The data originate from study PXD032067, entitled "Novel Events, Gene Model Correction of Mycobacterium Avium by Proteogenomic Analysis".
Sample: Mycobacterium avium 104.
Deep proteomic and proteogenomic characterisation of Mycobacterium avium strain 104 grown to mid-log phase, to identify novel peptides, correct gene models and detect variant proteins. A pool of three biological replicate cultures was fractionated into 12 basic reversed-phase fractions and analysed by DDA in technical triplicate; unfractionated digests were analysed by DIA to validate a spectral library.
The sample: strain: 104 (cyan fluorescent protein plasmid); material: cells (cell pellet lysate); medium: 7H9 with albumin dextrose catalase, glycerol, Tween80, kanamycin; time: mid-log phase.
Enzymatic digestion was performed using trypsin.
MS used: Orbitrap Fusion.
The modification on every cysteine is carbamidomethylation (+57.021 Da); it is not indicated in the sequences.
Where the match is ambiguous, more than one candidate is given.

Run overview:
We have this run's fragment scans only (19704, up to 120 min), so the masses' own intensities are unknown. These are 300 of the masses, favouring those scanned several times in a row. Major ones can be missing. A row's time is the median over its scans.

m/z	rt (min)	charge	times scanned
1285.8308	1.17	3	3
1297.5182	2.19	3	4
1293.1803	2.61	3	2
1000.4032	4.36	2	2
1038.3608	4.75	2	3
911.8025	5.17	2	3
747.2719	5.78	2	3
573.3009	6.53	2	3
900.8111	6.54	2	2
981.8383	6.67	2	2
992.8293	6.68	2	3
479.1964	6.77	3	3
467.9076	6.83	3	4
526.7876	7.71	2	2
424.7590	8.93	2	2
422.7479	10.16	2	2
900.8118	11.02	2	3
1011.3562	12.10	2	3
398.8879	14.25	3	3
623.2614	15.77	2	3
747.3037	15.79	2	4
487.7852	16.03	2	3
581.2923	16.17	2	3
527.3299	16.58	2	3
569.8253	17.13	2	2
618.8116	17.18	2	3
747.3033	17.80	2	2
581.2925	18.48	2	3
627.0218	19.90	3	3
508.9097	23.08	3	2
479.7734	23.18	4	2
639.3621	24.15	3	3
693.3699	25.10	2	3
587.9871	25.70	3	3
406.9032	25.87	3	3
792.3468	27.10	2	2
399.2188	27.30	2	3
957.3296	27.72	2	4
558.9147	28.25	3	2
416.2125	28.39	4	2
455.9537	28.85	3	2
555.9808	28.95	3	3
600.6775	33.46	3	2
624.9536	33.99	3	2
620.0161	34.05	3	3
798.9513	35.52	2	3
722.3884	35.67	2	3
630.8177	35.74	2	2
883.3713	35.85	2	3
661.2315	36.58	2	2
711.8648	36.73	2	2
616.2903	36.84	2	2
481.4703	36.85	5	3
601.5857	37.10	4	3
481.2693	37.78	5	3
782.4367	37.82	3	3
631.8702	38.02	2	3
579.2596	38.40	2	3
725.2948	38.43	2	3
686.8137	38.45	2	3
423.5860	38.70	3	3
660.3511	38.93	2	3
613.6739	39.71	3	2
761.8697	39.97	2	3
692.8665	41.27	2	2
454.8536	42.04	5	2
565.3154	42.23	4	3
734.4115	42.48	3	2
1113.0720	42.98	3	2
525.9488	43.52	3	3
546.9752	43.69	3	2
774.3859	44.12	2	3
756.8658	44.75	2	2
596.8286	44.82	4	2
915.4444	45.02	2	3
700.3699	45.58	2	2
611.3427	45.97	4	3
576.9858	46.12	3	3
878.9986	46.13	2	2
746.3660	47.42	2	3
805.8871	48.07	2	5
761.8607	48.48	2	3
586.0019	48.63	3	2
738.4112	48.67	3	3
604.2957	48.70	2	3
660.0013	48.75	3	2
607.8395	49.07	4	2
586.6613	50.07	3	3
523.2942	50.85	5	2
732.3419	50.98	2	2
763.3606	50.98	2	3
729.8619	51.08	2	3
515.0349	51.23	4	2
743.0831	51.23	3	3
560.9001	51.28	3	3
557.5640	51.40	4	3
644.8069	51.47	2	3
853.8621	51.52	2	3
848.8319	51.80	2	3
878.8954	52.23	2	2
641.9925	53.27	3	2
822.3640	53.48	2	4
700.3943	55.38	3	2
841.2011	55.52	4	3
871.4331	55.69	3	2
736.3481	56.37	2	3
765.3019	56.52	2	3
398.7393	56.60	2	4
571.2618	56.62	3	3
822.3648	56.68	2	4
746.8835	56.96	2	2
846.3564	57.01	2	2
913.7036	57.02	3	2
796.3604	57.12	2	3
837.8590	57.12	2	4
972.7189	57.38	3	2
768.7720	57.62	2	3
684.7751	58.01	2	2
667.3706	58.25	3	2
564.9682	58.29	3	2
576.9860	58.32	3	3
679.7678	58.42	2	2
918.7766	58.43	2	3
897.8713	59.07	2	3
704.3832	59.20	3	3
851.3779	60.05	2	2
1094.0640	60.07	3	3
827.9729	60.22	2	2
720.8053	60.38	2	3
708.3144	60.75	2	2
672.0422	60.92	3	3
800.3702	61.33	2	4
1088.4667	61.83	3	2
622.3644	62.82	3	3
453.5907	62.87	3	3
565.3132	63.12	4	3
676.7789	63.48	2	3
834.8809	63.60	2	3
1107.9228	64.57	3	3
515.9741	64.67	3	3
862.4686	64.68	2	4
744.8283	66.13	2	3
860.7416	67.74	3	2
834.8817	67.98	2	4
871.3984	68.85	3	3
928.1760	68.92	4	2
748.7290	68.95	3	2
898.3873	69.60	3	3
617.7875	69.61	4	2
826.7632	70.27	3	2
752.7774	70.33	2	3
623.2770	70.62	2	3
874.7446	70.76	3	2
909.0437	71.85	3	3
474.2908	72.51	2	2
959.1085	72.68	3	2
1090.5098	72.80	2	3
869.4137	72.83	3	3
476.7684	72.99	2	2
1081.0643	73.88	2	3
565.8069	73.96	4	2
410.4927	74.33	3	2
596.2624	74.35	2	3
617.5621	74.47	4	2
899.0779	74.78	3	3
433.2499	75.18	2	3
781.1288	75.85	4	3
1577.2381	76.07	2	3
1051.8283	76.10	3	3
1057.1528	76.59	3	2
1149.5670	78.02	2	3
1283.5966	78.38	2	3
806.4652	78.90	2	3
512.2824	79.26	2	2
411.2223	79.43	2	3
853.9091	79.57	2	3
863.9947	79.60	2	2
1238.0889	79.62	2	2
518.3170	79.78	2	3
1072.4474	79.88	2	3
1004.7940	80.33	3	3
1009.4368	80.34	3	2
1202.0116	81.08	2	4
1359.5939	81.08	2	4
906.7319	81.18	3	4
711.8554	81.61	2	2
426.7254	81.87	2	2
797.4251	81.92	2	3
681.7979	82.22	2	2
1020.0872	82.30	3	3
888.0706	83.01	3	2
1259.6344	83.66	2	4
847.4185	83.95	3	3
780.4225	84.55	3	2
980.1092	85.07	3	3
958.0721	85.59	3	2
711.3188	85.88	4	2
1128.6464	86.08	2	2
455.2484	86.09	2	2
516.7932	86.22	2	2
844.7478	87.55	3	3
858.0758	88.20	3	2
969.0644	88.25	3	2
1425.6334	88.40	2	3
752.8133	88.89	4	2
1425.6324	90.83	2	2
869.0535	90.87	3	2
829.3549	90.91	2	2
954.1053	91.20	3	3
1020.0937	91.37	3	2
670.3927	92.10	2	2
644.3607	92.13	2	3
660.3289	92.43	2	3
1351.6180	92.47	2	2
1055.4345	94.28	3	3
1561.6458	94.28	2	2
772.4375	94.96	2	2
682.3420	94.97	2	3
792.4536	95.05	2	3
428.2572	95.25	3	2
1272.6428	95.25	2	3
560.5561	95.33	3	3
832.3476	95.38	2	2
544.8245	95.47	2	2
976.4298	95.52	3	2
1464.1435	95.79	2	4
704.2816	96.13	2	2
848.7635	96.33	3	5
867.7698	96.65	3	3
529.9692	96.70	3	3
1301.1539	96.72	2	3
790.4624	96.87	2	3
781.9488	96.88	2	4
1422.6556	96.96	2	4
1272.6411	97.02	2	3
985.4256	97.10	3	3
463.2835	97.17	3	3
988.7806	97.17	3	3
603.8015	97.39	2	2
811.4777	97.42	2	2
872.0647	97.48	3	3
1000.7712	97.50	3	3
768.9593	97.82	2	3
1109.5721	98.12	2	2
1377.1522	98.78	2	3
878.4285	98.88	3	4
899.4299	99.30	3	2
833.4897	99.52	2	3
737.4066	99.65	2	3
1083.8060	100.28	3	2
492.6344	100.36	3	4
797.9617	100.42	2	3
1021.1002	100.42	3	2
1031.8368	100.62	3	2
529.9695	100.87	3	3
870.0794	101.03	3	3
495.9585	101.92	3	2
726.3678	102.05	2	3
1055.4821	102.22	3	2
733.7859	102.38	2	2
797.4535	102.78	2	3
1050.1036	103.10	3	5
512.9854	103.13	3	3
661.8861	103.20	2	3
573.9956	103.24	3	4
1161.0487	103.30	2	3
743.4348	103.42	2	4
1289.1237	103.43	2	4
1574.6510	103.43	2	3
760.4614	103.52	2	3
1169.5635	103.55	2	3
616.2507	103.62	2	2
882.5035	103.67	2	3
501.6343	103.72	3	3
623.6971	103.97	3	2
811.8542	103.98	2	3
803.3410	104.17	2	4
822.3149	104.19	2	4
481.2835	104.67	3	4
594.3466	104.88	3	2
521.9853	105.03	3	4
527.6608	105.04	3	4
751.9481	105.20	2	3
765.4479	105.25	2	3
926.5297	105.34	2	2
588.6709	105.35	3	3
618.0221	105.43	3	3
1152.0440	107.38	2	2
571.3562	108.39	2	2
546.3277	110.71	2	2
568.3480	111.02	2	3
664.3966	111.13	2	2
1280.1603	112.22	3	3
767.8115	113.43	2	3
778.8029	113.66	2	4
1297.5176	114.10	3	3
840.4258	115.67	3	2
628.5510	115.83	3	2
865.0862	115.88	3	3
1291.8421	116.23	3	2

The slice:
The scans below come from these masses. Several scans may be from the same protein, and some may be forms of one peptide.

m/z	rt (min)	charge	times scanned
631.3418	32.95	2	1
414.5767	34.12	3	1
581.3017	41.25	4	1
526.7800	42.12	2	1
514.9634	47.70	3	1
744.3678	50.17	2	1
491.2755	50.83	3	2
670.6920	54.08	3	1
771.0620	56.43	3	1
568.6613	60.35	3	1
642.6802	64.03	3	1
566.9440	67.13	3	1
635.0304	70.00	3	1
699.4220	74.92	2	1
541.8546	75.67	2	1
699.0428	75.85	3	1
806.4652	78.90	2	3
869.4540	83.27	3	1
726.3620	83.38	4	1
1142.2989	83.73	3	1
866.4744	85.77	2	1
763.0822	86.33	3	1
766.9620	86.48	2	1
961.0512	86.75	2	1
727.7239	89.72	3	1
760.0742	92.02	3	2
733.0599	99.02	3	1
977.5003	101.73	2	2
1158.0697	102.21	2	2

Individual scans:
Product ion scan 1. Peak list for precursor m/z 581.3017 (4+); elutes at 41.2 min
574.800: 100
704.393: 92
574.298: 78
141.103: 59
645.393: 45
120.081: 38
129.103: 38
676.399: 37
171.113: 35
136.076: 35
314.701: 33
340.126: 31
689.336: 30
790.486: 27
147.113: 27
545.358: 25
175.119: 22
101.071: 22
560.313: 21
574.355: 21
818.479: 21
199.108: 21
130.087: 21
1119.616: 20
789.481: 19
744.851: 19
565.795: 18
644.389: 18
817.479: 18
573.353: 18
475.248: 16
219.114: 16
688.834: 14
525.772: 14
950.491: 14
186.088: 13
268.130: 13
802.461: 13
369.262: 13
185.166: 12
Peak identities: 147.113 y1 +K, 475.248 y10(2+), 525.772 y11(2+) +T, 574.298 y12(2+) +P, 688.834 y15(2+) +GGD, 369.262 b3 +VIR, 573.353 b5 +GF, 704.393 b6 +M, 817.479 b7 +I, 129.103 y1-H2O, 130.087 y1-NH3, 185.166 a2, 545.358 a5, 676.399 a6, 789.481 a7, 101.071 immonium Q, 120.081 immonium F, 136.076 immonium Y, 574.355 b5 13C, 574.800 y12(2+) 13C, 689.336 y15(2+) 13C, 790.486 a7 13C, 818.479 b7 13C
Candidates: {"VIRGFMIQGGDPTGTGRGGPGYK via the M+1 peak": 0.90}
Protein: Peptidyl-prolyl cis-trans isomerase (MAV_0013, A0A0H2ZWD6)

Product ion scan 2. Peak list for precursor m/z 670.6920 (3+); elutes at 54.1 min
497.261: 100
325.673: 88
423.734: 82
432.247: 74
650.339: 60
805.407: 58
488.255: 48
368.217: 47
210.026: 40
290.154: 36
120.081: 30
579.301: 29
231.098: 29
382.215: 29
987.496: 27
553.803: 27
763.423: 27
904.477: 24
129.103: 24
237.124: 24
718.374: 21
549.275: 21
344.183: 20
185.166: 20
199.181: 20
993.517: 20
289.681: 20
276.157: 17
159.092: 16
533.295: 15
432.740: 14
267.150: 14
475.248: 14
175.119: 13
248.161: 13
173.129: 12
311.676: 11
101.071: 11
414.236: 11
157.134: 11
Peak identities: 248.161 y2 +TK, 432.247 y4 +PS, 533.295 y5 +T, 267.150 y5(2+), 718.374 y7 +GQ, 805.407 y8 +S, 904.477 y9 +V, 579.301 b5, 290.154 b5(2+), 650.339 b6 +A, 325.673 b6(2+), 763.423 b7 +I, 382.215 b7(2+), 432.740 b8(2+) +T, 993.517 b9 +E, 497.261 b9(2+), 553.803 b10(2+) +L, 129.103 y1-H2O, 414.236 y4-H2O, 423.734 b8-H2O(2+), 488.255 b9-H2O(2+), 231.098 internal TE, 344.183 internal ITE, 101.071 immonium Q
Candidates: {"N(deam)GRIHAITELVSGQTPSTK": 0.95}
Protein: Large ribosomal subunit protein uL4 (rplD, A0QL17)

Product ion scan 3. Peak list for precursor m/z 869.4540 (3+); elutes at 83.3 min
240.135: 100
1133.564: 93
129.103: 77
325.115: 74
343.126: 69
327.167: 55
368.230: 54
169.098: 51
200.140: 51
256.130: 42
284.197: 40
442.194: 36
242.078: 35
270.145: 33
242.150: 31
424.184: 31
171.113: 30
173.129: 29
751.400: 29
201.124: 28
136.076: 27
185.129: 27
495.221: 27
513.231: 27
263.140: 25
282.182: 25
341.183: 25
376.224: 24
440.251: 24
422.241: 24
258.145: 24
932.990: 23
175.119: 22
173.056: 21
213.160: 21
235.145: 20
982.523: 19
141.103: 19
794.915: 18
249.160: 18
Peak identities: 175.119 y1 +R, 1133.564 y11, 173.056 b2 +N(deam)G, 242.078 b3-H2O, 343.126 b4-H2O, 442.194 b5-H2O, 513.231 b6-H2O, 240.135 internal PAA, 256.130 internal SPA, 284.197 internal VAL, 327.167 internal SPAA, 341.183 internal PAAT, 368.230 internal PAAK, 376.224 internal LVY, 136.076 immonium Y
Candidates: {"N(deam)GSTVALVYLSPAAKPAATGLESTMR": 0.60}
Protein: Oxidoreductase, short chain dehydrogenase/reductase family protein (MAV_4916, A0A0H3A2P2), if the peptide is right

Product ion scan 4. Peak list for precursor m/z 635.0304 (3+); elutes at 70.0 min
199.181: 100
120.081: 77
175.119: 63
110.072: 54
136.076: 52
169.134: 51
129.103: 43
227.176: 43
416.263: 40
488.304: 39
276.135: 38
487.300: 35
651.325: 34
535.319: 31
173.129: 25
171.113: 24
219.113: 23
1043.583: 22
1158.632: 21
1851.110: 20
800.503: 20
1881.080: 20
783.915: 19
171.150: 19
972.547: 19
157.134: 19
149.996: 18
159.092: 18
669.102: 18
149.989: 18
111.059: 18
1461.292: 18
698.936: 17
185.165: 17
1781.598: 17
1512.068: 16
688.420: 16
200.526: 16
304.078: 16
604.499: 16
Peak identities: 175.119 y1 +R, 416.263 y4 +GLA, 487.300 y5 +A, 800.503 y8 +LSL, 972.547 y10 +GD, 1043.583 y11 +A, 227.176 b2 +LL, 199.181 a2, 110.072 immonium H
Candidates: {"LLSPVVHNAGDLSLAGLAR": 0.90}
Protein: Dihydrolipoamide acetyltransferase component of pyruvate dehydrogenase complex (sucB, A0A0H2ZWB0)

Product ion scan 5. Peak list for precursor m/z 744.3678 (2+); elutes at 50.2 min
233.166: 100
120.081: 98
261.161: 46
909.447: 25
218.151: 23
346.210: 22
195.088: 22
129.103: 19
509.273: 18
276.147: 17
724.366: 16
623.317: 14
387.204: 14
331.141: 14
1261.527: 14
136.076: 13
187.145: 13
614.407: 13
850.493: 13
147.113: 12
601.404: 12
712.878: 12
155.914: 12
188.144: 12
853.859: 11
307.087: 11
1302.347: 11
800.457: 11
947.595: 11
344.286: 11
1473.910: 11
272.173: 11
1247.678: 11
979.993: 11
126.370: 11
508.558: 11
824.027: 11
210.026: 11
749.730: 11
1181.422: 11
Peak identities: 147.113 y1 +K, 218.151 y2 +A, 346.210 y4 +GA, 509.273 y5 +Y, 623.317 y6 +N, 724.366 y7 +T, 909.447 y9 +GQ, 261.161 b2 +LF, 129.103 y1-H2O, 233.166 a2, 120.081 immonium F, 136.076 immonium Y
Candidates: {"LFGNFGQTNYGAAK": 0.99}
Protein: Serine/threonine protein kinase (XV03_13135, A0A2A3L8G5)

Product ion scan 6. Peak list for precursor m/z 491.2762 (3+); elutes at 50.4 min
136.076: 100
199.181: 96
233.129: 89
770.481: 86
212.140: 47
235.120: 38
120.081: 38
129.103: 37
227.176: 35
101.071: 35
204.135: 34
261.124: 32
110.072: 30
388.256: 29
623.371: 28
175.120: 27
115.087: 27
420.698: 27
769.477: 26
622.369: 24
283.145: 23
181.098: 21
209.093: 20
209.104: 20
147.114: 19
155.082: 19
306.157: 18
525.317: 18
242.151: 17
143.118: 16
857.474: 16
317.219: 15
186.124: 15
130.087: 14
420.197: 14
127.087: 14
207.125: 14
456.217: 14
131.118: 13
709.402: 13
Peak identities: 147.114 y1 +K, 204.135 y2 +G, 317.219 y3 +L, 388.256 y4 +A, 525.317 y5 +H, 622.369 y6 +P, 709.402 y7 +S, 227.176 b2 +IL, 129.103 y1-H2O, 130.087 y1-NH3, 186.124 y2-H2O, 199.181 a2, 242.151 internal ALG, 306.157 internal PHA, 101.071 immonium Q, 110.072 immonium H, 120.081 immonium F, 136.076 immonium Y, 623.371 y6 13C
Candidates: {"ILQPYFSPHALGK via the M+1 peak": 0.99}
Protein: p450 heme-thiolate protein (MAV_2931, A0A0H2ZZJ8)

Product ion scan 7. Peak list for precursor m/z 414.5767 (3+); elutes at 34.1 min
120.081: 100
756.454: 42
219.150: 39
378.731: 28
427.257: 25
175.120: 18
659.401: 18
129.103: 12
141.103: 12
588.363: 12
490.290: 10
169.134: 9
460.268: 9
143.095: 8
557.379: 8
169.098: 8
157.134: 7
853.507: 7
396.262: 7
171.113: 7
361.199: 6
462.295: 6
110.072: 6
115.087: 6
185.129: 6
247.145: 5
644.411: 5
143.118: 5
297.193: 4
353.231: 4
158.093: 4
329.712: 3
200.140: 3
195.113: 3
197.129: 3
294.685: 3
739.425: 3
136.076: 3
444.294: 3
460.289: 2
Peak identities: 175.120 y1 +R, 361.199 y2 +W, 460.268 y3 +V, 588.363 y4 +K, 294.685 y4(2+), 659.401 y5 +A, 756.454 y6 +P, 378.731 y6(2+), 853.507 y7 +P, 427.257 y7(2+), 247.145 b2 +FV, 158.093 y1-NH3, 739.425 y6-NH3, 219.150 a2, 141.103 internal AP-CO, 143.118 internal VA-CO, 169.098 internal AP, 171.113 internal VA, 195.113 internal PP, 200.140 internal AK, 297.193 internal PAK, 396.262 internal PAKV, 120.081 immonium F
Candidates: {"FVAAPPAKVWR": 0.99}
Protein: Activator of Hsp90 ATPase homologue 1/2-like C-terminal domain-containing protein (MAV_2784, A0A0H2ZYL5)

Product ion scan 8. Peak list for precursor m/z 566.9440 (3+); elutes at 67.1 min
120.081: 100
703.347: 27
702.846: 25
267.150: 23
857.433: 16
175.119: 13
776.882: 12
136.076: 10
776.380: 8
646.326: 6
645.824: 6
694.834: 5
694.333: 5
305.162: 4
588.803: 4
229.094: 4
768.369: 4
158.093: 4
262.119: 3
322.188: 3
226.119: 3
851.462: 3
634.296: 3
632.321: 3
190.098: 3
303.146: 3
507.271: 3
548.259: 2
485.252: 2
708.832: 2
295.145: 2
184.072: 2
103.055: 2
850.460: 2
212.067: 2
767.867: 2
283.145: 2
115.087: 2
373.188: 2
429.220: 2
Peak identities: 175.119 y1 +R, 322.188 y2 +F, 485.252 y3 +Y, 632.321 y4 +F, 857.433 y6 +PQ, 429.220 y6(2+), 507.271 y7(2+) +R, 588.803 y8(2+) +Y, 645.824 y9(2+) +N, 702.846 y10(2+) +N, 776.380 y11(2+) +F, 295.145 b2 +FF, 158.093 y1-NH3, 305.162 y2-NH3, 694.333 y10-NH3(2+), 767.867 y11-NH3(2+), 267.150 a2, 226.119 internal PQ, 229.094 internal NN, 262.119 internal FN, 373.188 internal PQF, 548.259 internal NNYR, 120.081 immonium F, 136.076 immonium Y, 646.326 y9(2+) 13C, 694.834 y10-NH3(2+) 13C, 703.347 y10(2+) 13C, 776.882 y11(2+) 13C
Candidates: {"FFNNYRPQFYFR": 0.99}
Protein: Elongation factor Tu (tuf, A0QL35)

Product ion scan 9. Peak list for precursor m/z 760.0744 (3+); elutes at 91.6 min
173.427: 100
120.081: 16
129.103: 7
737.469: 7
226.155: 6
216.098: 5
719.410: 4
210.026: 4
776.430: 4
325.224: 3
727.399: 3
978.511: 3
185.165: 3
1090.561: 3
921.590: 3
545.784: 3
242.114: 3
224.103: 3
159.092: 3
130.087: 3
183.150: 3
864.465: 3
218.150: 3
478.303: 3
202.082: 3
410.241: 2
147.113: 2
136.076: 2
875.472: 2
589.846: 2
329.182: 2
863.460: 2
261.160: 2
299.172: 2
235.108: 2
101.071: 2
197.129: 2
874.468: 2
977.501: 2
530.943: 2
Peak identities: 147.113 y1 +K, 218.150 y2 +A, 478.303 y4 +FL, 719.410 y7 +PGS, 776.430 y8 +G, 863.460 y9 +S, 977.501 y10 +N, 226.155 b2 +PK, 325.224 b3 +V, 727.399 b7, 874.468 b8 +F, 129.103 y1-H2O, 130.087 y1-NH3, 224.103 internal SGP-H2O, 242.114 internal SGP, 329.182 internal SQI, 101.071 immonium Q, 120.081 immonium F
Candidates: {"PKVSSDLFSQIVNSGPGSFLAK": 0.99}
Protein: Oxidoreductase, short chain dehydrogenase/reductase family protein (MAV_4916, A0A0H3A2P2)

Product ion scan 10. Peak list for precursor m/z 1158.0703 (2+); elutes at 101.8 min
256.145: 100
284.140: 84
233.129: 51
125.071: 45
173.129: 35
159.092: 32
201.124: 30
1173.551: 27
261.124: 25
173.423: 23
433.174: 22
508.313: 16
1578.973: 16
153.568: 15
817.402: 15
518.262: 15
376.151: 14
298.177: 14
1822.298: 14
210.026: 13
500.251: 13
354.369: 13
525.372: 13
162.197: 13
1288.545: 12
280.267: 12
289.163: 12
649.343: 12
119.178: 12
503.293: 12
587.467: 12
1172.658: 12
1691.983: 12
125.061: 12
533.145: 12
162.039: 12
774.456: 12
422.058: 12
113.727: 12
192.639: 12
Peak identities: 289.163 y3 +GGR, 503.293 y5 +TL, 817.402 y8 +PGC, 1173.551 y11 +PVC, 201.124 b2 +SL, 173.129 a2, 159.092 immonium W
Candidates: {"SLIPWPYN(deam)GIPVCPGCTLGGR": 0.55}
Protein: Virulence factor Mce family protein (MAV_0950, A0A0H3A0Y1), if the peptide is right

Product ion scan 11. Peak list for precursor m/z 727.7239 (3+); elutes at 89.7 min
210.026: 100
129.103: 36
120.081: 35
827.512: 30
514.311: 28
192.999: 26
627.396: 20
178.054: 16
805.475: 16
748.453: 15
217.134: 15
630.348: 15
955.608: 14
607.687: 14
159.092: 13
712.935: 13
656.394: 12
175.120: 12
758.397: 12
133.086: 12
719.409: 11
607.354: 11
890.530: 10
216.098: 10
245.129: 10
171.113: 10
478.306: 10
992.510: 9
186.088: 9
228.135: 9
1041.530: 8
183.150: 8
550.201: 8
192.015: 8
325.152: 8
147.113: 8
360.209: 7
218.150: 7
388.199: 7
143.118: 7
Relative to scan 9, this peptide measures about 97.05 Da lighter. The peaks in common include scan 9's y1, y2, y4 and y7. Moved by the same mass: scan 9's b7 to 630.348 (b6 here).
Peak identities: 147.113 y1 +K, 218.150 y2 +A, 478.306 y4 +FL, 719.409 y7 +PGS, 360.209 y7(2+), 630.348 b6, 992.510 b9 +FSQ, 129.103 y1-H2O, 120.081 immonium F
Candidates: {"KVSSDLFSQIVNSGPGSFLAK": 0.90}
Protein: Oxidoreductase, short chain dehydrogenase/reductase family protein (MAV_4916, A0A0H3A2P2)

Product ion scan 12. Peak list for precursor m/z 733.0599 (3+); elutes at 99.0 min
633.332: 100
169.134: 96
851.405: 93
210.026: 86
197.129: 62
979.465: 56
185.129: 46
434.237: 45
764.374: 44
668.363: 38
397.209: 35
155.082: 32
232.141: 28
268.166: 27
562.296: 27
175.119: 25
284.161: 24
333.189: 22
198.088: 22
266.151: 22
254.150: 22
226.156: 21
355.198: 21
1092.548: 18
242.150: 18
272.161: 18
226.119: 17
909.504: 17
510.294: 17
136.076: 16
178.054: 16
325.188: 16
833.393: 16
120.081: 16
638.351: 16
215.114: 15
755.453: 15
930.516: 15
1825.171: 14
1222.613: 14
Peak identities: 175.119 y1 +R, 232.141 y2 +G, 333.189 y3 +T, 434.237 y4 +T, 562.296 y5 +Q, 633.332 y6 +A, 764.374 y7 +M, 851.405 y8 +S, 979.465 y9 +Q, 1092.548 y10 +I, 185.129 b2 +LA, 272.161 b3 +S, 668.363 b7, 909.504 b10 +LAG, 215.114 y2-NH3, 833.393 y8-H2O, 254.150 b3-H2O, 155.082 internal GP, 169.134 internal PV-CO, 197.129 internal PV, 226.119 internal AGP, 242.150 internal IQ, 266.151 internal SPV-H2O, 268.166 internal PVA, 284.161 internal SPV, 325.188 internal AGPV, 355.198 internal ASPV, 397.209 internal PVAE, 510.294 internal PVAEL
Candidates: {"LASPVAELAGPVIQSMAQTTGR": 0.99}
Protein: Probable cation-transporting ATPase I (DFS55_00815, A0A3B6X2L7)

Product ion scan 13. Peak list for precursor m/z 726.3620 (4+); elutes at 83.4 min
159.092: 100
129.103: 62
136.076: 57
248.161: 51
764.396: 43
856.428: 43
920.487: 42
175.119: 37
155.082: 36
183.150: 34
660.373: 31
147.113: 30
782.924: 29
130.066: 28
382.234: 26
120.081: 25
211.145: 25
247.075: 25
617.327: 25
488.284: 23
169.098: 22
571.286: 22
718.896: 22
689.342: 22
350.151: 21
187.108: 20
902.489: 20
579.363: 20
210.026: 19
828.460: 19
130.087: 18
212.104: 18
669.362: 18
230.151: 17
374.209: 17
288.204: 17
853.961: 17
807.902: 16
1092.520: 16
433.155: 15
Peak identities: 147.113 y1 +K, 248.161 y2 +T, 807.902 y16(2+), 856.428 y17(2+) +P, 571.286 y17(3+), 660.373 b6, 1092.520 b9 +WMD, 129.103 y1-H2O, 130.087 y1-NH3, 230.151 y2-H2O, 764.396 y6-NH3, 155.082 internal PG, 169.098 internal AP, 183.150 internal PI-CO, 211.145 internal PI, 212.104 internal PGG, 247.075 internal MD, 350.151 internal YW, 374.209 internal PIY, 433.155 internal WMD, 120.081 immonium F, 136.076 immonium Y, 159.092 immonium W
Candidates: {"KSAPIYWMDVPGGTGGFGDKGYWAITK": 0.60}
Protein: Putative cytochrome P450 124 (MAV_0616, A0A0H2ZTQ2), if the peptide is right

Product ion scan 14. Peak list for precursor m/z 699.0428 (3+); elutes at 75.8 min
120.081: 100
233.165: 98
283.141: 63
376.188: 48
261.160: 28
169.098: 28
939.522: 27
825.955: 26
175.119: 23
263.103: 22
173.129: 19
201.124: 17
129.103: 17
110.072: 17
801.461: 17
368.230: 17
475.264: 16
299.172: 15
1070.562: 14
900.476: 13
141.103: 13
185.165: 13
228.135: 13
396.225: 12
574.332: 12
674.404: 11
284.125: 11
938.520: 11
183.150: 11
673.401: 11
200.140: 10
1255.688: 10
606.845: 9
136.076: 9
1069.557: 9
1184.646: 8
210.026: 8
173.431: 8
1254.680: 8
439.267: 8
Peak identities: 175.119 y1 +R, 475.264 y4 +TAQ, 574.332 y5 +V, 673.401 y6 +V, 801.461 y7 +Q, 938.520 y8 +H, 1069.557 y9 +M, 261.160 b2 +LF, 376.188 b3 +D, 233.165 a2, 141.103 internal AP-CO, 169.098 internal AP, 173.129 internal VT-CO, 200.140 internal NI-CO, 201.124 internal VT, 228.135 internal NI, 263.103 internal FD, 283.141 internal PAN, 284.125 internal DAP, 299.172 internal ANI, 396.225 internal PANI, 110.072 immonium H, 120.081 immonium F
Candidates: {"LFDAPANIALMHQVVTAQR": 0.99}
Protein: Large ribosomal subunit protein uL4 (rplD, A0QL17)

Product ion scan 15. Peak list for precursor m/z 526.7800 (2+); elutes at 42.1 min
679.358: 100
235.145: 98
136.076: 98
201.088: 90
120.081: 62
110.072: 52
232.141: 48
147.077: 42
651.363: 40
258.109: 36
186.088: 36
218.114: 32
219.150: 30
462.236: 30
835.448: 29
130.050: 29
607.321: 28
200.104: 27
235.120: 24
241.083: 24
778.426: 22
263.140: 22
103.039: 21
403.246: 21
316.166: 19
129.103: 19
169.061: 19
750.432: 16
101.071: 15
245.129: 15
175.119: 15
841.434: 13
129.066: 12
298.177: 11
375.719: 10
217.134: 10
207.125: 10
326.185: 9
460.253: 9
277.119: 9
Peak identities: 218.114 y2 +QA, 403.246 b3 +FVR, 679.358 b5 +FE, 778.426 b6 +V, 835.448 b7 +G, 200.104 y2-H2O, 201.088 y2-NH3, 258.109 y3-NH3, 219.150 a2, 651.363 a5, 750.432 a6, 101.071 immonium Q, 120.081 immonium F
Candidates: {"FVRFEVGQA": 0.95}
Protein: Elongation factor Ts (tsf, A0QJ27)

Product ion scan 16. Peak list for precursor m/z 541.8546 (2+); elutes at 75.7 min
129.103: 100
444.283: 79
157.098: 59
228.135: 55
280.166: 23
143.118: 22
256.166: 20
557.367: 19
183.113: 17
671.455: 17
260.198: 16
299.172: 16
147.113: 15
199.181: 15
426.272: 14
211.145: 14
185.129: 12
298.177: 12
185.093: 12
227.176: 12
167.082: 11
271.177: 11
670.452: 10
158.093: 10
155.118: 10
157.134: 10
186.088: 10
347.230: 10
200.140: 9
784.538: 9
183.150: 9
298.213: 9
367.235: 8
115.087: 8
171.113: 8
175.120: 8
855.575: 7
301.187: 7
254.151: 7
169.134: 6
Peak identities: 147.113 y1 +K, 260.198 y2 +L, 347.230 y3 +S, 444.283 y4 +P, 557.367 y5 +L, 670.452 y6 +L, 157.098 b2 +GV, 228.135 b3 +A, 299.172 b4 +A, 426.272 y4-H2O, 129.103 a2, 200.140 a3, 271.177 a4, 143.118 internal VA-CO, 157.134 internal AL-CO, 167.082 internal PS-H2O, 171.113 internal VA, 183.150 internal LP-CO, 185.093 internal PS, 185.129 internal AL, 199.181 internal LL-CO, 211.145 internal LP, 227.176 internal LL, 256.166 internal AAL, 280.166 internal LPS-H2O, 298.177 internal LPS, 298.213 internal ALL, 671.455 y6 13C
Candidates: {"GVAALLLPSLK via the M+1 peak": 0.99}
Protein: Limonene-1,2-epoxide hydrolase domain-containing protein (MAV_3633, A0A0H3A290)

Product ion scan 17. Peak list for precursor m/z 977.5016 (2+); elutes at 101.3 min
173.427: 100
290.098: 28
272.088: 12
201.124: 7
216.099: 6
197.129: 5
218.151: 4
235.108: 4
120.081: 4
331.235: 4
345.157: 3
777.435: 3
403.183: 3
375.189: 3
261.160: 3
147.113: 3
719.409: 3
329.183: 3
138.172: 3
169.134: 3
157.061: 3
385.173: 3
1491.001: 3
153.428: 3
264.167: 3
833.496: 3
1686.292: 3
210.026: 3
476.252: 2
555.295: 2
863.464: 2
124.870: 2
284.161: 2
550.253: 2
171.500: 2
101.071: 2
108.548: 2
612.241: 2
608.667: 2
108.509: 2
Compared with scan 11, this peptide measures about 227.16 Da lighter. Shared peaks include scan 11's y1, y2 and y7. Moved by the same mass: scan 11's b6 to 403.183 (b4 here).
Peak identities: 147.113 y1 +K, 218.151 y2 +A, 331.235 y3 +L, 719.409 y7, 863.464 y9 +SG, 290.098 b3 +SSD, 403.183 b4 +L, 550.253 b5 +F, 201.124 y2-NH3, 157.061 b2-H2O, 272.088 b3-H2O, 385.173 b4-H2O, 375.189 a4, 329.183 internal SQI, 476.252 internal LFSQ, 101.071 immonium Q, 120.081 immonium F
Candidates: {"SSDLFSQIVNSGPGSFLAK": 0.90}
Protein: Oxidoreductase, short chain dehydrogenase/reductase family protein (MAV_4916, A0A0H3A2P2)

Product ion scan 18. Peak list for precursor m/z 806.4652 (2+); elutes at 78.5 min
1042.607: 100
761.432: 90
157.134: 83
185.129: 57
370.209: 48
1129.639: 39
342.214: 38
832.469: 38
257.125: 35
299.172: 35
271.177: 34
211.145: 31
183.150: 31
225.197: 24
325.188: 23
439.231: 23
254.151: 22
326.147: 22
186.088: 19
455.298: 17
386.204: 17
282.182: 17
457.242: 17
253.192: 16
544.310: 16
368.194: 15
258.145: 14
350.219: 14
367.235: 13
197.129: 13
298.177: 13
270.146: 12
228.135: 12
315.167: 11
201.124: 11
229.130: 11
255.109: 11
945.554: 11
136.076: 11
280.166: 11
Peak identities: 761.432 y7, 832.469 y8 +A, 945.554 y9 +L, 1042.607 y10 +P, 1129.639 y11 +S, 185.129 b2 +AI, 370.209 b5 +AGG, 157.134 a2, 342.214 a5, 183.150 internal PL-CO, 186.088 internal AGG, 201.124 internal LS, 211.145 internal PL, 228.135 internal GGL, 258.145 internal GLS, 280.166 internal LSP-H2O, 282.182 internal PLA, 298.177 internal LSP, 299.172 internal IAGG, 315.167 internal GGLS, 136.076 immonium Y
Candidates: {"AIAGGLSPLAPLRGGYV": 0.90}
Protein: Ppe family protein (MAV_2906, A0A0H2ZTZ0)

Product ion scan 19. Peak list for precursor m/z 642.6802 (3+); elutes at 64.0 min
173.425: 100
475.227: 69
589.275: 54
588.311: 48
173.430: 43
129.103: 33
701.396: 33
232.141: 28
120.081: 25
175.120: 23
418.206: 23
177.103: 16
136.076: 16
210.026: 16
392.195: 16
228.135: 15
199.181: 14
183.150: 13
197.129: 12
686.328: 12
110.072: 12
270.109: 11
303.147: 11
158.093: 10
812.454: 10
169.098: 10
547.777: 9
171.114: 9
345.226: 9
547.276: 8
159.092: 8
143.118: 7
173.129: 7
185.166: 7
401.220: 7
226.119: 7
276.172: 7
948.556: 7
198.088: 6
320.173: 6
Peak identities: 175.120 y1 +R, 232.141 y2 +G, 418.206 y4 +GE, 475.227 y5 +G, 588.311 y6 +I, 701.396 y7 +L, 320.173 b2 +YR, 589.275 b5 +PGD, 686.328 b6 +P, 392.195 b7(2+) +P, 158.093 y1-NH3, 303.147 b2-NH3, 547.276 b11-H2O(2+), 143.118 internal IG-CO, 171.114 internal IG, 228.135 internal IGG, 270.109 internal PGD, 136.076 immonium Y, 547.777 b11-H2O(2+) 13C
Candidates: {"YRPGDPPLAGSLLIGGEGR via the M+1 peak": 0.99}
Protein: Oxidoreductase, short chain dehydrogenase/reductase family protein (MAV_4916, A0A0H3A2P2)

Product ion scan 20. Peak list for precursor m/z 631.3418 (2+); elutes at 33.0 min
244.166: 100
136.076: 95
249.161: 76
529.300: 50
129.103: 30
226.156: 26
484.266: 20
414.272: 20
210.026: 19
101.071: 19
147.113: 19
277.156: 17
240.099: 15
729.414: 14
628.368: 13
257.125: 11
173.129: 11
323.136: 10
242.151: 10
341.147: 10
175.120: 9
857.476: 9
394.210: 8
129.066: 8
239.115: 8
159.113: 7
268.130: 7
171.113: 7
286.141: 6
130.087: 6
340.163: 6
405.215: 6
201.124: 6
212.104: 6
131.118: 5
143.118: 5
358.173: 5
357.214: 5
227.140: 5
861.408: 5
Peak identities: 147.113 y1 +K, 244.166 y2 +P, 414.272 y4 +GL, 529.300 y5 +N(deam), 628.368 y6 +V, 729.414 y7 +T, 857.476 y8 +Q, 277.156 b2 +YL, 405.215 b3 +Q, 129.103 y1-H2O, 130.087 y1-NH3, 226.156 y2-H2O, 227.140 y2-NH3, 484.266 y9-H2O(2+), 249.161 a2, 143.118 internal GL-CO, 171.113 internal GL, 173.129 internal TV-CO, 201.124 internal TV, 242.151 internal LQ, 257.125 internal QQ, 286.141 internal N(deam)GL, 340.163 internal QQT-H2O, 358.173 internal QQT, 101.071 immonium Q, 136.076 immonium Y
Candidates: {"YLQQTVN(deam)GLPK": 0.99}
Protein: Lipoprotein (MAV_1466, A0A0H3A4L1)

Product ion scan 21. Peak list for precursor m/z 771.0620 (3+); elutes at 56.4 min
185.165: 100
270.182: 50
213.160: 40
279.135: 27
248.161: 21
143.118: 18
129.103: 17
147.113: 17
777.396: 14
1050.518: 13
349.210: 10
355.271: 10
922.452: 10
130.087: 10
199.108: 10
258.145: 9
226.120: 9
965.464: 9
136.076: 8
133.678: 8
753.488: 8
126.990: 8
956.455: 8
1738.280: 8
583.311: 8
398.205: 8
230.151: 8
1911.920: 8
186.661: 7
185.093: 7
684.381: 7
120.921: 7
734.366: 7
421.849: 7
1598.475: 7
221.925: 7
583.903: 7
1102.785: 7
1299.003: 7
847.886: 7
Peak identities: 147.113 y1 +K, 248.161 y2 +T, 349.210 y3 +T, 583.311 y5 +YA, 213.160 b2 +IV, 270.182 b3 +G, 129.103 y1-H2O, 130.087 y1-NH3, 230.151 y2-H2O, 956.455 y19-NH3(2+), 185.165 a2, 258.145 internal GLS, 136.076 immonium Y
Candidates: {"IVGLSSMAGIAGNRGQTN(deam)YATTK": 0.45, "IVGLSSMAGIAGN(deam)RGQTNYATTK": 0.35, "IVGLSSMAGIAGNRGQ(deam)TNYATTK": 0.10}
Protein: Oxidoreductase, short chain dehydrogenase/reductase family protein (MAV_4916, A0A0H3A2P2)

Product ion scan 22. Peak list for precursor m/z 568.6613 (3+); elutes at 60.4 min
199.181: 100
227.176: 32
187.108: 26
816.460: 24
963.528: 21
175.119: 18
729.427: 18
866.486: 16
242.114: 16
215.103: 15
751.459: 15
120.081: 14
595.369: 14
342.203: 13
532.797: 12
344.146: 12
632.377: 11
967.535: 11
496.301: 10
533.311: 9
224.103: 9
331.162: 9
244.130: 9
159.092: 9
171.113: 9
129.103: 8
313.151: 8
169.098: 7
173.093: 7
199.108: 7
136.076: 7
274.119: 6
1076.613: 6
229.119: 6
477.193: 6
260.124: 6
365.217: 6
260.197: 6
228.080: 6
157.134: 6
Peak identities: 175.119 y1 +R, 632.377 y5, 729.427 y6 +P, 365.217 y6(2+), 816.460 y7 +S, 963.528 y8 +F, 1076.613 y9 +L, 227.176 b2 +LL, 199.181 a2, 173.093 internal TA, 242.114 internal AST-H2O, 244.130 internal TAA, 260.124 internal AST, 331.162 internal ASTA, 120.081 immonium F
Candidates: {"LLASTAALFSPSIKER": 0.90}
Protein: Acyl-CoA synthase (MAV_0644, A0A0H3A3Q9)

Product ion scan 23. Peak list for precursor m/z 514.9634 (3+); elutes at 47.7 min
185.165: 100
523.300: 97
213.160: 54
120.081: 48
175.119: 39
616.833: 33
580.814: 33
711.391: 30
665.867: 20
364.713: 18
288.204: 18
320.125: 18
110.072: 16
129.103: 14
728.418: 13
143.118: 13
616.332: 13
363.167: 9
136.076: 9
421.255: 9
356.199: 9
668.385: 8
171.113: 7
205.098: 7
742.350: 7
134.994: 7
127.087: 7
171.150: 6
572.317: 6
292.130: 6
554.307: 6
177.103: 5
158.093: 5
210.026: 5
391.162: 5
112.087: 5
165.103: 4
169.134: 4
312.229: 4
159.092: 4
Peak identities: 175.119 y1 +R, 728.418 y6, 364.713 y6(2+), 421.255 y7(2+) +L, 523.300 y9(2+) +GF, 580.814 y10(2+) +N(deam), 616.332 y11(2+) +A, 665.867 y12(2+) +V, 213.160 b2 +LV, 312.229 b3 +V, 158.093 y1-NH3, 711.391 y6-NH3, 356.199 y6-NH3(2+), 185.165 a2, 143.118 internal VA-CO, 171.113 internal VA, 177.103 internal GF-CO, 205.098 internal GF, 320.125 internal N(deam)GF, 391.162 internal AN(deam)GF, 554.307 internal PTAQR, 112.087 immonium R-NH3, 120.081 immonium F
Candidates: {"LVVAN(deam)GFLPTAQRR": 0.99}
Protein: Haloalkane dehalogenase (dhmA, Q73Y99, Mycolicibacterium paratuberculosis)

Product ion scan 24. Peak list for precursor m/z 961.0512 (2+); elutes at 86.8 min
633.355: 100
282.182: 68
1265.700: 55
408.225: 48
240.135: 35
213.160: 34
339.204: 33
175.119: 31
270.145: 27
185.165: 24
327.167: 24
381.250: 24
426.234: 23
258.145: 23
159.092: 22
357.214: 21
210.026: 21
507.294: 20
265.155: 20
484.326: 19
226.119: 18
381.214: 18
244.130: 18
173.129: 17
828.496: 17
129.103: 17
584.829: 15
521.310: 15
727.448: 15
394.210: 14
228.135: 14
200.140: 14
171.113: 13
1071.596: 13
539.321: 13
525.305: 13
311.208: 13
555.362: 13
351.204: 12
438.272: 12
Peak identities: 175.119 y1 +R, 484.326 y4 +PVL, 555.362 y5 +A, 727.448 y7 +TA, 828.496 y8 +T, 1071.596 y10 +GW, 584.829 y11(2+) +P, 1265.700 y12 +P, 633.355 y12(2+), 213.160 b2 +LV, 357.214 b4 +GS, 339.204 b4-H2O, 539.321 b6-H2O, 185.165 a2, 226.119 internal VGS-H2O, 240.135 internal AAP, 244.130 internal VGS, 258.145 internal GSL, 351.204 internal VPPG, 381.214 internal SVPP, 381.250 internal APVL, 159.092 immonium W
Candidates: {"LVGSLSVPPGWTTAAPVLR": 0.99}
Protein: Ppe family protein (MAV_2906, A0A0H2ZTZ0)

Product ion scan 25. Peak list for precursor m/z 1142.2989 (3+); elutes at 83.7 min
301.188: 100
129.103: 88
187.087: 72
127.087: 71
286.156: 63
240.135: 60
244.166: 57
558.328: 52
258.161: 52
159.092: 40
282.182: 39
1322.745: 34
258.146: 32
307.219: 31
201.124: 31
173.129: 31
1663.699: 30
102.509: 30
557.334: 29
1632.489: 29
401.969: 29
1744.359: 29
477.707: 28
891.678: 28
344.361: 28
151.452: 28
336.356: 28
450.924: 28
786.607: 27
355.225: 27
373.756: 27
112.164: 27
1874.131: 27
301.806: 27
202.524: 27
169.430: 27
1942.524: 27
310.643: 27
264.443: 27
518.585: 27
Peak identities: 244.166 y2 +PK, 301.188 y3 +G, 558.328 y6 +GSI, 1322.745 y14, 286.156 b2 +VW, 129.103 y1-H2O, 258.161 a2, 240.135 internal GSI-H2O, 258.146 internal GSI, 159.092 immonium W
Candidates: {"VWAGEKLTESVRPVGPAPVQPGGPPLFVGSIGPK via the M+1 peak": 0.60}
Protein: Luciferase-like domain-containing protein (MAV_1441, A0A0H3A459), if the peptide is right

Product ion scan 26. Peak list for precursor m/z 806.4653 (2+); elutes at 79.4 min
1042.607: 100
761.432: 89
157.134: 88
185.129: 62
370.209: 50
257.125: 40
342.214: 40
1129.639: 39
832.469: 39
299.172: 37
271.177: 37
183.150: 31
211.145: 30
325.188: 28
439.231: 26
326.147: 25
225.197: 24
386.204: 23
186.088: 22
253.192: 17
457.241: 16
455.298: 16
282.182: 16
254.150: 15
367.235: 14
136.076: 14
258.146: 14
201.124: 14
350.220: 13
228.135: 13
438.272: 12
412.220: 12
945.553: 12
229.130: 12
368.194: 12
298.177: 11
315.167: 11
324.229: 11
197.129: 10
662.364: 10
The same precursor as scan 18. Recurring here: scan 18's b2, b5, y7, y8, y9, y10 and y11.
Peak identities: 761.432 y7, 832.469 y8 +A, 945.553 y9 +L, 1042.607 y10 +P, 1129.639 y11 +S, 185.129 b2 +AI, 370.209 b5 +AGG, 157.134 a2, 342.214 a5, 183.150 internal PL-CO, 186.088 internal AGG, 201.124 internal LS, 211.145 internal PL, 228.135 internal GGL, 258.146 internal GLS, 282.182 internal PLA, 298.177 internal LSP, 299.172 internal IAGG, 315.167 internal GGLS, 136.076 immonium Y
Candidates: {"AIAGGLSPLAPLRGGYV": 0.90}
Protein: Ppe family protein (MAV_2906, A0A0H2ZTZ0)

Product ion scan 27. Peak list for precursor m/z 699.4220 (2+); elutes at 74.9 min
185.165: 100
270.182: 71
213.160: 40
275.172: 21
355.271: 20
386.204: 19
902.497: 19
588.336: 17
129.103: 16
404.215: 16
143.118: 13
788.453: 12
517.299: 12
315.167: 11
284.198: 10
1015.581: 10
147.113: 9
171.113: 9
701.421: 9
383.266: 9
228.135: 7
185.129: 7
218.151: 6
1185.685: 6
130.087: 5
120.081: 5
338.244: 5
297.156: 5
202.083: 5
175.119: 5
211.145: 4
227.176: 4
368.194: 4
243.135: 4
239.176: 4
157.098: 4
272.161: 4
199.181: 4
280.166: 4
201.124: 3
Peak identities: 147.113 y1 +K, 218.151 y2 +A, 275.172 y3 +G, 404.215 y4 +E, 517.299 y5 +L, 588.336 y6 +A, 701.421 y7 +L, 788.453 y8 +S, 902.497 y9 +N, 1015.581 y10 +I, 1185.685 y12 +GL, 213.160 b2 +LV, 270.182 b3 +G, 383.266 b4 +L, 129.103 y1-H2O, 130.087 y1-NH3, 201.124 y2-NH3, 386.204 y4-H2O, 185.165 a2, 355.271 a4, 143.118 internal GL-CO, 157.098 internal VG, 171.113 internal GL, 185.129 internal LA, 199.181 internal LI-CO, 202.083 internal NS, 227.176 internal LI, 228.135 internal IN, 243.135 internal LE, 272.161 internal SLA, 284.198 internal GLI, 297.156 internal INS-H2O, 315.167 internal INS
Candidates: {"LVGLINSLALEGAK": 0.99}
Protein: Serine/threonine protein kinase (XV03_13135, A0A2A3L8G5)

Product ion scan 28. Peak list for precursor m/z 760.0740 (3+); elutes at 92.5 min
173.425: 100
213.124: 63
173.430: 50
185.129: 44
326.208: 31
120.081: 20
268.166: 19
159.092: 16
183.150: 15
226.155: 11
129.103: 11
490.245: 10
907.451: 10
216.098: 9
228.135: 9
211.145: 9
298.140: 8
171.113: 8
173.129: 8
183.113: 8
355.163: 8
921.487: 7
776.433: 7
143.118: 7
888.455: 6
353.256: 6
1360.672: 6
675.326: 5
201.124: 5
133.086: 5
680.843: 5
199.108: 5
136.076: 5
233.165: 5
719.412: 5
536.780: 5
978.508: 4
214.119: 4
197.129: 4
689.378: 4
The same precursor as scan 9. Recurring here: scan 9's b2, y7 and y8.
Peak identities: 719.412 y7, 776.433 y8 +G, 226.155 b2 +PK, 129.103 y1-H2O, 201.124 y2-NH3, 120.081 immonium F
Candidates: {"PKVSSDLFSQIVNSGPGSFLAK": 0.60}
Protein: Oxidoreductase, short chain dehydrogenase/reductase family protein (MAV_4916, A0A0H3A2P2), if the peptide is right

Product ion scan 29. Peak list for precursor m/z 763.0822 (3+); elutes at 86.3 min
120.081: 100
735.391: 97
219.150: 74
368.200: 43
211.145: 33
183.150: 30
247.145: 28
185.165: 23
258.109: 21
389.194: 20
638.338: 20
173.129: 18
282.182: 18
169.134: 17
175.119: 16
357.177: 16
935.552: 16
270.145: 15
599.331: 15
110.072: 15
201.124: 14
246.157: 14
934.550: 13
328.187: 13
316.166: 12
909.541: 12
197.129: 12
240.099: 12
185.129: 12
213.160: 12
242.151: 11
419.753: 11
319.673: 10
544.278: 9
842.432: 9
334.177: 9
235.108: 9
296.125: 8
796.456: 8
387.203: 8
Peak identities: 175.119 y1 +R, 934.550 y9, 185.129 b2 +LA, 120.081 immonium F, 935.552 y9 13C
Candidates: {"LAAAAYETAFAATVPPPVIAANR via the M+2 peak": 0.30}
Protein: Ppe family protein (MAV_2906, A0A0H2ZTZ0), if the peptide is right

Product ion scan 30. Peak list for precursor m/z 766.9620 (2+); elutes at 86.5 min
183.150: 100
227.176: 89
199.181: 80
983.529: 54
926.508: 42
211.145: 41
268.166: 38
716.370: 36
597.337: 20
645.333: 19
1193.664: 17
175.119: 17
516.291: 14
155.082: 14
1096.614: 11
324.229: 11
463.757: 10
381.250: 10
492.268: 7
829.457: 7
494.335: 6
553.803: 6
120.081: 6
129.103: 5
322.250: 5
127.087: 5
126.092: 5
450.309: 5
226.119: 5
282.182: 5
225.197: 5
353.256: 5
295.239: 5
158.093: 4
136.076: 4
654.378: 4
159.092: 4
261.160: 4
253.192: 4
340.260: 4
Peak identities: 175.119 y1 +R, 516.291 y4 +NNI, 645.333 y5 +E, 716.370 y6 +A, 829.457 y7 +L, 926.508 y8 +P, 463.757 y8(2+), 983.529 y9 +G, 492.268 y9(2+), 1096.614 y10 +L, 1193.664 y11 +P, 597.337 y11(2+), 227.176 b2 +LL, 340.260 b3 +L, 158.093 y1-NH3, 322.250 b3-H2O, 199.181 a2, 127.087 internal GP-CO, 155.082 internal GP, 183.150 internal LP-CO, 211.145 internal LP, 268.166 internal PLG, 282.182 internal PLA, 324.229 internal LLP, 381.250 internal LPLG
Candidates: {"LLLPLGPLAENNIR": 0.99}
Protein: Methylmalonyl-CoA mutase small subunit (mutA, A0A0H2ZZK0)

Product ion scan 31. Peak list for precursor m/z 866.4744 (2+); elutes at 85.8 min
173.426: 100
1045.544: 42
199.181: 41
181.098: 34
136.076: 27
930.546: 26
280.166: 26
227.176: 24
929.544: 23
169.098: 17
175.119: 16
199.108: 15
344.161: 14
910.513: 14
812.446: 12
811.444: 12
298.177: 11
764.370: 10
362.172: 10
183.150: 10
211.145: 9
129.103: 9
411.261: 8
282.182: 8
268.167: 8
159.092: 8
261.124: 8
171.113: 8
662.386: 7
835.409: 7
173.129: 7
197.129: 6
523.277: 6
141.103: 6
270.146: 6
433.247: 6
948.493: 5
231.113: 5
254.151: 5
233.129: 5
Peak identities: 175.119 y1 +R, 764.370 y7, 835.409 y8 +A, 948.493 y9 +L, 1045.544 y10 +P, 523.277 y10(2+), 227.176 b2 +LI, 199.181 a2, 280.166 internal PTV-H2O, 282.182 internal PLA, 298.177 internal PTV, 344.161 internal YPT-H2O, 362.172 internal YPT, 411.261 internal TVPL, 136.076 immonium Y, 159.092 immonium W
Candidates: {"LIYPTVPLASWTAGSR": 0.90}
Protein: Septum formation-related domain-containing protein (MAV_0192, A0A0H3A010)

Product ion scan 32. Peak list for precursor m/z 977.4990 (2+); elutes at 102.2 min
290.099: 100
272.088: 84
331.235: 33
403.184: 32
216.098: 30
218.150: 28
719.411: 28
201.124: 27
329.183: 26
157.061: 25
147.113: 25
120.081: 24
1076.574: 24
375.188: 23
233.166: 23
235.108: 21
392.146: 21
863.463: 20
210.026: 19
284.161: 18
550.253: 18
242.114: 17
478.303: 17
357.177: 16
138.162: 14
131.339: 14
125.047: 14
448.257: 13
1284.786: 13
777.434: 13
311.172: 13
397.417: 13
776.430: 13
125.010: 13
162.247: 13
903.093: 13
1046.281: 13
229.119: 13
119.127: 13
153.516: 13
Same precursor as scan 17. Recurring here: scan 17's b3, b4, b5, y1, y2, y3, y7 and y9.
Peak identities: 147.113 y1 +K, 218.150 y2 +A, 331.235 y3 +L, 478.303 y4 +F, 719.411 y7 +PGS, 776.430 y8 +G, 863.463 y9 +S, 1076.574 y11 +VN, 290.099 b3 +SSD, 403.184 b4 +L, 550.253 b5 +F, 201.124 y2-NH3, 157.061 b2-H2O, 272.088 b3-H2O, 375.188 a4, 216.098 internal SQ, 229.119 internal DL, 235.108 internal FS, 242.114 internal SGP, 311.172 internal SQI-H2O, 329.183 internal SQI, 120.081 immonium F
Candidates: {"SSDLFSQIVNSGPGSFLAK": 0.99}
Protein: Oxidoreductase, short chain dehydrogenase/reductase family protein (MAV_4916, A0A0H3A2P2)

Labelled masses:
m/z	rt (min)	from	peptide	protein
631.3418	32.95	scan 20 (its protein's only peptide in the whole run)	YLQQTVN(deam)GLPK	Lipoprotein (A0A0H3A4L1) (rests on one peptide)
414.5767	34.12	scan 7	FVAAPPAKVWR	Activator of Hsp90 ATPase homologue 1/2-like C-terminal domain-containing protein (A0A0H2ZYL5)
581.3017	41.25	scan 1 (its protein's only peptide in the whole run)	VIRGFMIQGGDPTGTGRGGPGYK via the M+1 peak	Peptidyl-prolyl cis-trans isomerase (A0A0H2ZWD6) (rests on one peptide)
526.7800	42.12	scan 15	FVRFEVGQA	tsf
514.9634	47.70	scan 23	LVVAN(deam)GFLPTAQRR	dhmA
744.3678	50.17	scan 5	LFGNFGQTNYGAAK	Serine/threonine protein kinase (A0A2A3L8G5)
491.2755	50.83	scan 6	ILQPYFSPHALGK via the M+1 peak	p450 heme-thiolate protein (A0A0H2ZZJ8)
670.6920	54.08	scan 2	N(deam)GRIHAITELVSGQTPSTK	rplD
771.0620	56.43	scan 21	IVGLSSMAGIAGNRGQTN(deam)YATTK (uncertain)	Oxidoreductase, short chain dehydrogenase/reductase family protein (A0A0H3A2P2)
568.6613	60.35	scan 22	LLASTAALFSPSIKER	Acyl-CoA synthase (A0A0H3A3Q9)
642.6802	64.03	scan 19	YRPGDPPLAGSLLIGGEGR via the M+1 peak	Oxidoreductase, short chain dehydrogenase/reductase family protein (A0A0H3A2P2)
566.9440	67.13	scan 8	FFNNYRPQFYFR	tuf
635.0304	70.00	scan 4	LLSPVVHNAGDLSLAGLAR	sucB
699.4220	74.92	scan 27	LVGLINSLALEGAK	Serine/threonine protein kinase (A0A2A3L8G5)
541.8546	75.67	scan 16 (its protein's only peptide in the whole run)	GVAALLLPSLK via the M+1 peak	Limonene-1,2-epoxide hydrolase domain-containing protein (A0A0H3A290) (rests on one peptide)
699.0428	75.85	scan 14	LFDAPANIALMHQVVTAQR	rplD
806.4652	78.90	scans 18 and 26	AIAGGLSPLAPLRGGYV	Ppe family protein (A0A0H2ZTZ0)
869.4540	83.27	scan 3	N(deam)GSTVALVYLSPAAKPAATGLESTMR (uncertain)	Oxidoreductase, short chain dehydrogenase/reductase family protein (A0A0H3A2P2), if the peptide is right
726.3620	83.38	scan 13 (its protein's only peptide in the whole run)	KSAPIYWMDVPGGTGGFGDKGYWAITK (uncertain)	Putative cytochrome P450 124 (A0A0H2ZTQ2), if the peptide is right (rests on one peptide)
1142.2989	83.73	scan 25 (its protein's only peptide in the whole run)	VWAGEKLTESVRPVGPAPVQPGGPPLFVGSIGPK via the M+1 peak (uncertain)	Luciferase-like domain-containing protein (A0A0H3A459), if the peptide is right (rests on one peptide)
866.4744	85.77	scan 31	LIYPTVPLASWTAGSR	Septum formation-related domain-containing protein (A0A0H3A010)
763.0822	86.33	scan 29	LAAAAYETAFAATVPPPVIAANR via the M+2 peak (only a guess)	Ppe family protein (A0A0H2ZTZ0), if the peptide is right
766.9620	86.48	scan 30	LLLPLGPLAENNIR	mutA
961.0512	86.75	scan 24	LVGSLSVPPGWTTAAPVLR	Ppe family protein (A0A0H2ZTZ0)
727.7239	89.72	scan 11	KVSSDLFSQIVNSGPGSFLAK	Oxidoreductase, short chain dehydrogenase/reductase family protein (A0A0H3A2P2)
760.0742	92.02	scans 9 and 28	PKVSSDLFSQIVNSGPGSFLAK	Oxidoreductase, short chain dehydrogenase/reductase family protein (A0A0H3A2P2)
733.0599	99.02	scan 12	LASPVAELAGPVIQSMAQTTGR	Probable cation-transporting ATPase I (A0A3B6X2L7)
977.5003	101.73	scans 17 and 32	SSDLFSQIVNSGPGSFLAK	Oxidoreductase, short chain dehydrogenase/reductase family protein (A0A0H3A2P2)
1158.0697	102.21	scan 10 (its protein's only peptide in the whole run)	SLIPWPYN(deam)GIPVCPGCTLGGR (uncertain)	Virulence factor Mce family protein (A0A0H3A0Y1), if the peptide is right (rests on one peptide)

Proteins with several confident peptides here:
- Scans 2 and 14: 2 peptides of Large ribosomal subunit protein uL4 (rplD, A0QL17). These scans cover residues 24-42 and 121-139 of its 217 residues.
- Scans 5 and 27: 2 peptides of Serine/threonine protein kinase (XV03_13135, A0A2A3L8G5). These scans cover residues 155-168 and 171-184 of its 287 residues.
- Scans 9, 11, 17, 19, 21 and 32: 5 peptides of Oxidoreductase, short chain dehydrogenase/reductase family protein (MAV_4916, A0A0H3A2P2). These scans cover residues 3-24, 37-55 and 342-364 of its 454 residues. Scans 3 and 28 may belong here too.
- Scans 18, 24 and 26: 2 peptides of Ppe family protein (MAV_2906, A0A0H2ZTZ0). These scans cover residues 287-303 and 322-340 of its 414 residues. Scan 29 may belong here too.